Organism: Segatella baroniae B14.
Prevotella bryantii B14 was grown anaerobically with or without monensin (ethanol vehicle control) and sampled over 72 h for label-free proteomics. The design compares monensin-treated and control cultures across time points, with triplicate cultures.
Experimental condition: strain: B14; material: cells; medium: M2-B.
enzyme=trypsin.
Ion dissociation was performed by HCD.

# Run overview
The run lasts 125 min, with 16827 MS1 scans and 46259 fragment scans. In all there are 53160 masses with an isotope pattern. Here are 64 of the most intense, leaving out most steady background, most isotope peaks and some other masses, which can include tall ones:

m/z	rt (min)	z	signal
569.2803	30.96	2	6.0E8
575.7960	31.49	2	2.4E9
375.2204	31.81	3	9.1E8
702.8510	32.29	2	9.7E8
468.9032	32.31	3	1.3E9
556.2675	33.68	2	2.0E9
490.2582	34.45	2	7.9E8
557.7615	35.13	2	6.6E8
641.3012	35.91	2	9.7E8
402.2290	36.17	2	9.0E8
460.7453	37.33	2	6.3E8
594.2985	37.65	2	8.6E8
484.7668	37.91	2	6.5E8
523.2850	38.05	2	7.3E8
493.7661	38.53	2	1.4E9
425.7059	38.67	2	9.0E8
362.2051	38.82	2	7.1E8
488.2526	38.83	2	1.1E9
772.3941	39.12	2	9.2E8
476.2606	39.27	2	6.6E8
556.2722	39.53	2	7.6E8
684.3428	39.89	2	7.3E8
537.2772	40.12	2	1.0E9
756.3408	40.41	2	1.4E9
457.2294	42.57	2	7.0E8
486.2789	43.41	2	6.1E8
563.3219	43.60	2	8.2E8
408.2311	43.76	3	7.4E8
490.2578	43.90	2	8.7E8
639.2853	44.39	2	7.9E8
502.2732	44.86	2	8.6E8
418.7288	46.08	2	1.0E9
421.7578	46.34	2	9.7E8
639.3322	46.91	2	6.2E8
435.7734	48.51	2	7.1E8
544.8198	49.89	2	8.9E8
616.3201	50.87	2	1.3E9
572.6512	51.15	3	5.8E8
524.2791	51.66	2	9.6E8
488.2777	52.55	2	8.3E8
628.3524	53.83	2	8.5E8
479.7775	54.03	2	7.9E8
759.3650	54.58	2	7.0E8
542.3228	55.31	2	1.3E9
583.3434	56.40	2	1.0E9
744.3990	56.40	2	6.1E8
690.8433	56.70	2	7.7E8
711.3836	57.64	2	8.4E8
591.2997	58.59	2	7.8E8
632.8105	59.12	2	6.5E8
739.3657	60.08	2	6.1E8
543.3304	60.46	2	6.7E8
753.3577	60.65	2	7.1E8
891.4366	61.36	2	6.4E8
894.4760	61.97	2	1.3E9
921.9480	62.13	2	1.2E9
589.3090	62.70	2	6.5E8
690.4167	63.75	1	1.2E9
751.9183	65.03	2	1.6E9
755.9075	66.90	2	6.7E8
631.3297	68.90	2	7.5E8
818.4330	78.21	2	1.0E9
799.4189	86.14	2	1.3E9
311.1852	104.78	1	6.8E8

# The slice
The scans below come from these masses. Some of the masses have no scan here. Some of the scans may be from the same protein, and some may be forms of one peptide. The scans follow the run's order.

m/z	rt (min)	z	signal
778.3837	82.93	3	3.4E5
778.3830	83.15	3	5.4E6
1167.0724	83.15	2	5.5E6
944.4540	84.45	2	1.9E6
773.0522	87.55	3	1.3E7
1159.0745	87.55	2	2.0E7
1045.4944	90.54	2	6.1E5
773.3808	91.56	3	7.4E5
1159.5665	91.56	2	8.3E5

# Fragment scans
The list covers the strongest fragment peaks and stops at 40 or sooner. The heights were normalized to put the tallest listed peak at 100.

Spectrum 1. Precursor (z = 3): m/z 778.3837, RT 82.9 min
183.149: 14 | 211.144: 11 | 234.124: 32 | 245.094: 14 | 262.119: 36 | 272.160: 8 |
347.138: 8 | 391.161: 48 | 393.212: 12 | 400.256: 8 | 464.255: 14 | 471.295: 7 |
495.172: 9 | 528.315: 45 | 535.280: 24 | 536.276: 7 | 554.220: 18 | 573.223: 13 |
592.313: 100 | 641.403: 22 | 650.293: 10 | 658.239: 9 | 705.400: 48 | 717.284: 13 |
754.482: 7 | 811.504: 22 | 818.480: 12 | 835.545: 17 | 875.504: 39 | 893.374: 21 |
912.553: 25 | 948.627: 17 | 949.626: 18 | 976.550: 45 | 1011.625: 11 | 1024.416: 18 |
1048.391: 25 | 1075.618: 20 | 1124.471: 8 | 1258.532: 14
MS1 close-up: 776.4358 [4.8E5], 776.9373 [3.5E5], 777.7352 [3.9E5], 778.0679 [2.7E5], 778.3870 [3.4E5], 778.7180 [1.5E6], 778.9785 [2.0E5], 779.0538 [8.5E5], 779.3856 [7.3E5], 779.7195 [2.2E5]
Fragment annotation: 183.149: internal-PI-CO, 211.144: internal-PI, 234.124: a2, 245.094: b2-NH3, 262.119: b2, 272.160: internal-TGL, 347.138: internal-GAAM[Oxidation], 391.161: b3, 393.212: y3, 400.256: y4-CH4SO, 464.255: y4, 471.295: y5-CH4SO, 495.172: internal-YSED, 528.315: y6-CH4SO, 554.220: b4, 592.313: y6, 641.403: y7-CH4SO, 705.400: y7, 717.284: b5, 754.482: y8-CH4SO, 811.504: y9-CH4SO, 818.480: y8, 875.504: y9, 912.553: y10-CH4SO, 976.550: y10, 1011.625: y11-CH4SO, 1048.391: b8, 1075.618: y11, 1258.532: b10
Proposed peptides:
1. NFEYYSEDPIVTGLIGAAM[Oxidation]VK, secure, 99%
Likely also present: LAGLKPVGVLMEVMNEDGTMAR, 3+, precursor 777.73. Ions: 650.293: y6, 835.545: b9, 893.374: y8, 948.627: b10, 1024.416: y9

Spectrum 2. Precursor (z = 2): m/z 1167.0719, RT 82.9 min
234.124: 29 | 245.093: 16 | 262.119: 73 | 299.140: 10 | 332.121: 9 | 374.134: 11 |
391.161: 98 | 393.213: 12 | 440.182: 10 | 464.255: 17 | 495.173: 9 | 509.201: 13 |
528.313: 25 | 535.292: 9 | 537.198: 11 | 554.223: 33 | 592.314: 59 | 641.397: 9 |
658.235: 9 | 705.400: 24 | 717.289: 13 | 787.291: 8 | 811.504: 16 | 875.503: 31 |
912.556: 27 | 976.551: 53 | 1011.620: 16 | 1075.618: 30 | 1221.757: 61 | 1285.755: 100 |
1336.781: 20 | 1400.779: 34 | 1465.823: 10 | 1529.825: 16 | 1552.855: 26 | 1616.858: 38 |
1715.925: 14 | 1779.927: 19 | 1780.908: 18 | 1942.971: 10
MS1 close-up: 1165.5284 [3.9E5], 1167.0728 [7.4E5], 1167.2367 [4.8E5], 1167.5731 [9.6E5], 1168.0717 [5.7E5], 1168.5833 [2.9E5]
Same neutral mass as scan 1, at another charge and at about the same time. The peaks in common include that scan's b5, y3, y4, y6, y7, y9, y10 and y11.
Fragment annotation: 234.124: a2, 245.093: b2-NH3, 262.119: b2, 374.134: b3-NH3, 391.161: b3, 393.213: y3, 440.182: internal-FEY, 464.255: y4, 495.173: internal-YSED, 528.313: y6-CH4SO, 535.292: y5, 537.198: b4-NH3, 554.223: b4, 592.314: y6, 641.397: y7-CH4SO, 705.400: y7, 717.289: b5, 787.291: b6-NH3, 811.504: y9-CH4SO, 875.503: y9, 912.556: y10-CH4SO, 976.551: y10, 1011.620: y11-CH4SO, 1075.618: y11, 1221.757: y13-CH4SO, 1285.755: y13, 1336.781: y14-CH4SO, 1400.779: y14, 1465.823: y15-CH4SO, 1529.825: y15, 1552.855: y16-CH4SO, 1616.858: y16, 1715.925: y17-CH4SO, 1779.927: y17, 1942.971: y18
Proposed peptides:
1. NFEYYSEDPIVTGLIGAAM[Oxidation]VK, secure, 99%

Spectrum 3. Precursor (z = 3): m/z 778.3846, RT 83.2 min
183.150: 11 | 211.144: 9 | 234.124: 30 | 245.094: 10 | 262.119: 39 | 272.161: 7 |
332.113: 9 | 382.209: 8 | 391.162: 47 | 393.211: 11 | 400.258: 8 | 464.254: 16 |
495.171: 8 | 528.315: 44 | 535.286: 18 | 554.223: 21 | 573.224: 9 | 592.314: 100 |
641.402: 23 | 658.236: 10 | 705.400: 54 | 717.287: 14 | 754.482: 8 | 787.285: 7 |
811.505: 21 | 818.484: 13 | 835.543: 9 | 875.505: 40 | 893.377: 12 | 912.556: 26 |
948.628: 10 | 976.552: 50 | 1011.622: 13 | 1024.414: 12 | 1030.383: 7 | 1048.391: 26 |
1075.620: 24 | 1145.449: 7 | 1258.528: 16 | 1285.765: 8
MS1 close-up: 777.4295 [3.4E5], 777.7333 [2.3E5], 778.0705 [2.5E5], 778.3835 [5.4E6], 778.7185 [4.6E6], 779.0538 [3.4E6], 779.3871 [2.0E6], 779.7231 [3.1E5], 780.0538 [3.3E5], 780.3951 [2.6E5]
The same precursor as scan 1 and at about the same time. The peaks in common include that scan's b10, y4, y6, y7, y8, y9, y10 and y11.
Fragment annotation: 183.150: internal-PI-CO, 211.144: internal-PI, 234.124: a2, 245.094: b2-NH3, 262.119: b2, 272.161: internal-TGL, 391.162: b3, 400.258: y4-CH4SO, 464.254: y4, 495.171: internal-YSED, 528.315: y6-CH4SO, 535.286: y5, 554.223: b4, 592.314: y6, 641.402: y7-CH4SO, 705.400: y7, 717.287: b5, 754.482: y8-CH4SO, 787.285: b6-NH3, 811.505: y9-CH4SO, 818.484: y8, 875.505: y9, 912.556: y10-CH4SO, 976.552: y10, 1011.622: y11-CH4SO, 1030.383: b8-H2O, 1048.391: b8, 1075.620: y11, 1145.449: b9, 1258.528: b10, 1285.765: y13
Proposed peptides:
1. NFEYYSEDPIVTGLIGAAM[Oxidation]VK, secure, 99%
Likely also present: LAGLKPVGVLMEVMNEDGTMAR, 3+, precursor 777.73. Ions: 835.543: b9, 893.377: y8, 948.628: b10, 1024.414: y9

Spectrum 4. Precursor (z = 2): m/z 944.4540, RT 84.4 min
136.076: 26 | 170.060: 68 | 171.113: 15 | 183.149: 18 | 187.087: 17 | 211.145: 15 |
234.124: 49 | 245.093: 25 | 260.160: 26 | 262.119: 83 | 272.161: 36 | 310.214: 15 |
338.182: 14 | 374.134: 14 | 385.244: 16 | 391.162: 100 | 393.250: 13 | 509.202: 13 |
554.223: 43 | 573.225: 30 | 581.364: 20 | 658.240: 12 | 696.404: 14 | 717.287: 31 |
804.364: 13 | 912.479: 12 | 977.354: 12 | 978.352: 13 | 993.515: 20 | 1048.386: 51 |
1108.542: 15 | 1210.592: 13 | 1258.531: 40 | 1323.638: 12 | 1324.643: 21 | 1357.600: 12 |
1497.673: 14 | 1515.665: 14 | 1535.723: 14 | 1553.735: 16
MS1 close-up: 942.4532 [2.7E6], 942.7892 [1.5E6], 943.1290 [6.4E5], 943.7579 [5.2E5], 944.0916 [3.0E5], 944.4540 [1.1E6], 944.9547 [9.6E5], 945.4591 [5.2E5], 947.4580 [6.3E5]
Relative to scan 2, this peptide measures about 445.24 Da lighter. Recurring here: that scan's b2, b3, b4 and b5. Moved by the same mass: that scan's y7 to 260.160 (y3 here).
Fragment annotation: 136.076: imm(Y), 171.113: internal-GL, 183.149: internal-PI-CO, 211.145: internal-PI, 234.124: a2, 245.093: b2-NH3, 260.160: y3, 262.119: b2, 272.161: internal-TGL, 310.214: internal-PIV, 374.134: b3-NH3, 385.244: internal-TGLI, 391.162: b3, 554.223: b4, 581.364: internal-PIVTGL, 717.287: b5, 1048.386: b8, 1258.531: b10, 1357.600: b11, 1497.673: b13-H2O, 1515.665: b13
Proposed peptides:
1. NFEYYSEDPIVTGLIGA, secure, 99%

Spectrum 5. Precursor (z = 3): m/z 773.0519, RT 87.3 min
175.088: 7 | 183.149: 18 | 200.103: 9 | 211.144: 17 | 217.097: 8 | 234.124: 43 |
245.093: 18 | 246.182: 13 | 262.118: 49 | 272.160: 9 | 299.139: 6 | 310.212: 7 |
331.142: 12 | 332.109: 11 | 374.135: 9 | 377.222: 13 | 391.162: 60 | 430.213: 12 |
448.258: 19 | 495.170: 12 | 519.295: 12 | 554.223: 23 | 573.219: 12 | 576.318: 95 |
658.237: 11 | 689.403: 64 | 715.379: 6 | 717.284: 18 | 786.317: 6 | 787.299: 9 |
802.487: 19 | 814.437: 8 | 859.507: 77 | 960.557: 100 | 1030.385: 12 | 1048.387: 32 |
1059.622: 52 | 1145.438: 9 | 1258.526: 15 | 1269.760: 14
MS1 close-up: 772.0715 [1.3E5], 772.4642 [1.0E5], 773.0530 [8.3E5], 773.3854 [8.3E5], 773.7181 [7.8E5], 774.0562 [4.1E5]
Compared with scan 2, the neutral mass is about 16.00 Da lighter. Recurring here: that scan's b2, b3, b4 and b5. Moved by the same mass: scan 2's y3 to 377.222, y4 to 448.258, y5 to 519.295, y6 to 576.318, y7 to 689.403.
Fragment annotation: 183.149: internal-PI-CO, 200.103: internal-GAA, 211.144: internal-PI, 234.124: a2, 245.093: b2-NH3, 246.182: y2, 262.118: b2, 272.160: internal-TGL, 310.212: internal-PIV, 331.142: internal-GAAM, 332.109: internal-SED, 374.135: b3-NH3, 377.222: y3, 391.162: b3, 448.258: y4, 495.170: internal-YSED, 519.295: y5, 554.223: b4, 576.318: y6, 689.403: y7, 717.284: b5, 786.317: b6-H2O, 787.299: b6-NH3, 802.487: y8, 859.507: y9, 960.557: y10, 1030.385: b8-H2O, 1048.387: b8, 1059.622: y11, 1145.438: b9, 1258.526: b10, 1269.760: y13
Proposed peptides:
1. NFEYYSEDPIVTGLIGAAMVK, secure, 99%

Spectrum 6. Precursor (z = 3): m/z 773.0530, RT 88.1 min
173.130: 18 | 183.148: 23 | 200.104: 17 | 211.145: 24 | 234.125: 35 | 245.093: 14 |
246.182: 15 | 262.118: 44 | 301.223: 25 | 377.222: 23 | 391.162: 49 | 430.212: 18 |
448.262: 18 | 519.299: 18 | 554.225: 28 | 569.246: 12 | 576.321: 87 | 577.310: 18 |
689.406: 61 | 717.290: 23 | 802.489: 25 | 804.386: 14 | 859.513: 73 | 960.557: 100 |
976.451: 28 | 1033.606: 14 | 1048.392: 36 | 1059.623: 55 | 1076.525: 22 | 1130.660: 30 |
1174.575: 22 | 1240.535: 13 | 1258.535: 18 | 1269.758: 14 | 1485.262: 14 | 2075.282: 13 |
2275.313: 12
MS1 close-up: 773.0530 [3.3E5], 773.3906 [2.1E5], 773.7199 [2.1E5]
Same precursor as scan 5. The peaks in common include that scan's y5, y6, y7, y8, y9, y10, y11 and y13.
Fragment annotation: 183.148: internal-PI-CO, 200.104: internal-GAA, 211.145: internal-PI, 234.125: a2, 245.093: b2-NH3, 246.182: y2, 262.118: b2, 377.222: y3, 391.162: b3, 448.262: y4, 519.299: y5, 554.225: b4, 576.321: y6, 689.406: y7, 717.290: b5, 802.489: y8, 859.513: y9, 960.557: y10, 1048.392: b8, 1059.623: y11, 1240.535: b10-H2O, 1258.535: b10, 1269.758: y13
Proposed peptides:
1. NFEYYSEDPIVTGLIGAAMVK, secure, 99%

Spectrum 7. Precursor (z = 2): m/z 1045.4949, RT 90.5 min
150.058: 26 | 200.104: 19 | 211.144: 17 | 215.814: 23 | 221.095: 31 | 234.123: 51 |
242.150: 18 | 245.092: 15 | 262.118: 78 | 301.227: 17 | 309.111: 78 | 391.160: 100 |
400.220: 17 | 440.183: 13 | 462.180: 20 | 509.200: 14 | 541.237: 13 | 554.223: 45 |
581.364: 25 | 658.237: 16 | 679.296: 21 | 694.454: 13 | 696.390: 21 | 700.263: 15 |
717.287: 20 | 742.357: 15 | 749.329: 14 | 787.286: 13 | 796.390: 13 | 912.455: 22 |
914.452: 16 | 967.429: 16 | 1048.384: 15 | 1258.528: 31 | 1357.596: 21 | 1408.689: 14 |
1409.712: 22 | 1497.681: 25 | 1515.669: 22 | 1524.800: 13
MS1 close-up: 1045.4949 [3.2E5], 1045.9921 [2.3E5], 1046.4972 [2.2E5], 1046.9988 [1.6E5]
Compared with scan 4, this peptide measures about 202.08 Da heavier. Shared peaks include that scan's b2, b3, b4, b5, b8, b10, b11 and b13.
Fragment annotation: 150.058: y1, 200.104: internal-GAA, 211.144: internal-PI, 221.095: y2, 234.123: a2, 242.150: internal-IGA, 245.092: b2-NH3, 262.118: b2, 391.160: b3, 440.183: internal-FEY, 554.223: b4, 581.364: internal-PIVTGL, 700.263: b5-NH3, 717.287: b5, 787.286: b6-NH3, 1048.384: b8, 1258.528: b10, 1357.596: b11, 1515.669: b13
Proposed peptides:
1. NFEYYSEDPIVTGLIGAAM, secure, 99%

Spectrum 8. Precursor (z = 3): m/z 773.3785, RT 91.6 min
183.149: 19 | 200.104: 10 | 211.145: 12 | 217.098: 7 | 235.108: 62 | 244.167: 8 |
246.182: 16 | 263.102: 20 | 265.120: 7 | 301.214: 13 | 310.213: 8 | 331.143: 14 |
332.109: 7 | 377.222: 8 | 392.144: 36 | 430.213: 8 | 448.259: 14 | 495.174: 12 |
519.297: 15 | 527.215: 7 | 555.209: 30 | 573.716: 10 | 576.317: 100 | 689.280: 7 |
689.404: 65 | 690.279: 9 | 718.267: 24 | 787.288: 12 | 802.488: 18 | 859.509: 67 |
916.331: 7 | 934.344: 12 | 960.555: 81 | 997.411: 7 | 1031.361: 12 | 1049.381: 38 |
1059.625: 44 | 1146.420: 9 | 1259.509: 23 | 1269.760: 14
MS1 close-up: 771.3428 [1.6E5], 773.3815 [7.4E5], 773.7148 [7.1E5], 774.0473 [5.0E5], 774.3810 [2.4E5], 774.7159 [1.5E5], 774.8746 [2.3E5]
Compared with scan 6, this peptide measures about 0.98 Da heavier. The peaks in common include that scan's y5, y6, y7, y8, y9, y10, y11 and y13. Shifted by that mass: that scan's b2 to 263.102, b3 to 392.144, b4 to 555.209, b5 to 718.267, b8 to 1049.381.
Fragment annotation: 183.149: internal-PI-CO, 200.104: internal-GAA, 211.145: internal-PI, 235.108: a2, 246.182: y2, 263.102: b2, 310.213: internal-PIV, 331.143: internal-GAAM, 332.109: internal-SED, 377.222: y3, 392.144: b3, 448.259: y4, 495.174: internal-YSED, 519.297: y5, 527.215: a4, 555.209: b4, 576.317: y6, 689.404: y7, 690.279: a5, 718.267: b5, 787.288: b6-H2O, 802.488: y8, 859.509: y9, 916.331: b7-H2O, 934.344: b7, 960.555: y10, 1031.361: b8-H2O, 1049.381: b8, 1059.625: y11, 1146.420: b9, 1259.509: b10, 1269.760: y13
Proposed peptides:
1. N[Deamidated]FEYYSEDPIVTGLIGAAMVK, secure, 98%

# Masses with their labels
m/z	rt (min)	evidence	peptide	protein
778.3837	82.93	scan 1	NFEYYSEDPIVTGLIGAAM[Oxidation]VK	Exo-1,4-beta glucosidase (D8DY03)
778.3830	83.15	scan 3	NFEYYSEDPIVTGLIGAAM[Oxidation]VK	Exo-1,4-beta glucosidase (D8DY03)
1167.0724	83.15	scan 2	NFEYYSEDPIVTGLIGAAM[Oxidation]VK	Exo-1,4-beta glucosidase (D8DY03)
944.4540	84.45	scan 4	NFEYYSEDPIVTGLIGA	Exo-1,4-beta glucosidase (D8DY03)
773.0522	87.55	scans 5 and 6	NFEYYSEDPIVTGLIGAAMVK	Exo-1,4-beta glucosidase (D8DY03)
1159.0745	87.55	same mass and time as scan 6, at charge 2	NFEYYSEDPIVTGLIGAAMVK	Exo-1,4-beta glucosidase (D8DY03)
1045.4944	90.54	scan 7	NFEYYSEDPIVTGLIGAAM	Exo-1,4-beta glucosidase (D8DY03)
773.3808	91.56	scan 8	N[Deamidated]FEYYSEDPIVTGLIGAAMVK	Exo-1,4-beta glucosidase (D8DY03)
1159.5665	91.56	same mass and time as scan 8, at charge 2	N[Deamidated]FEYYSEDPIVTGLIGAAMVK	Exo-1,4-beta glucosidase (D8DY03)

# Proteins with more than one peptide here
- Scans 1, 2, 3, 4, 5, 6, 7 and 8: 3 peptides of Exo-1,4-beta glucosidase (PBR_0352, D8DY03, Segatella baroniae). These scans cover residues 163-183 of its 785 residues.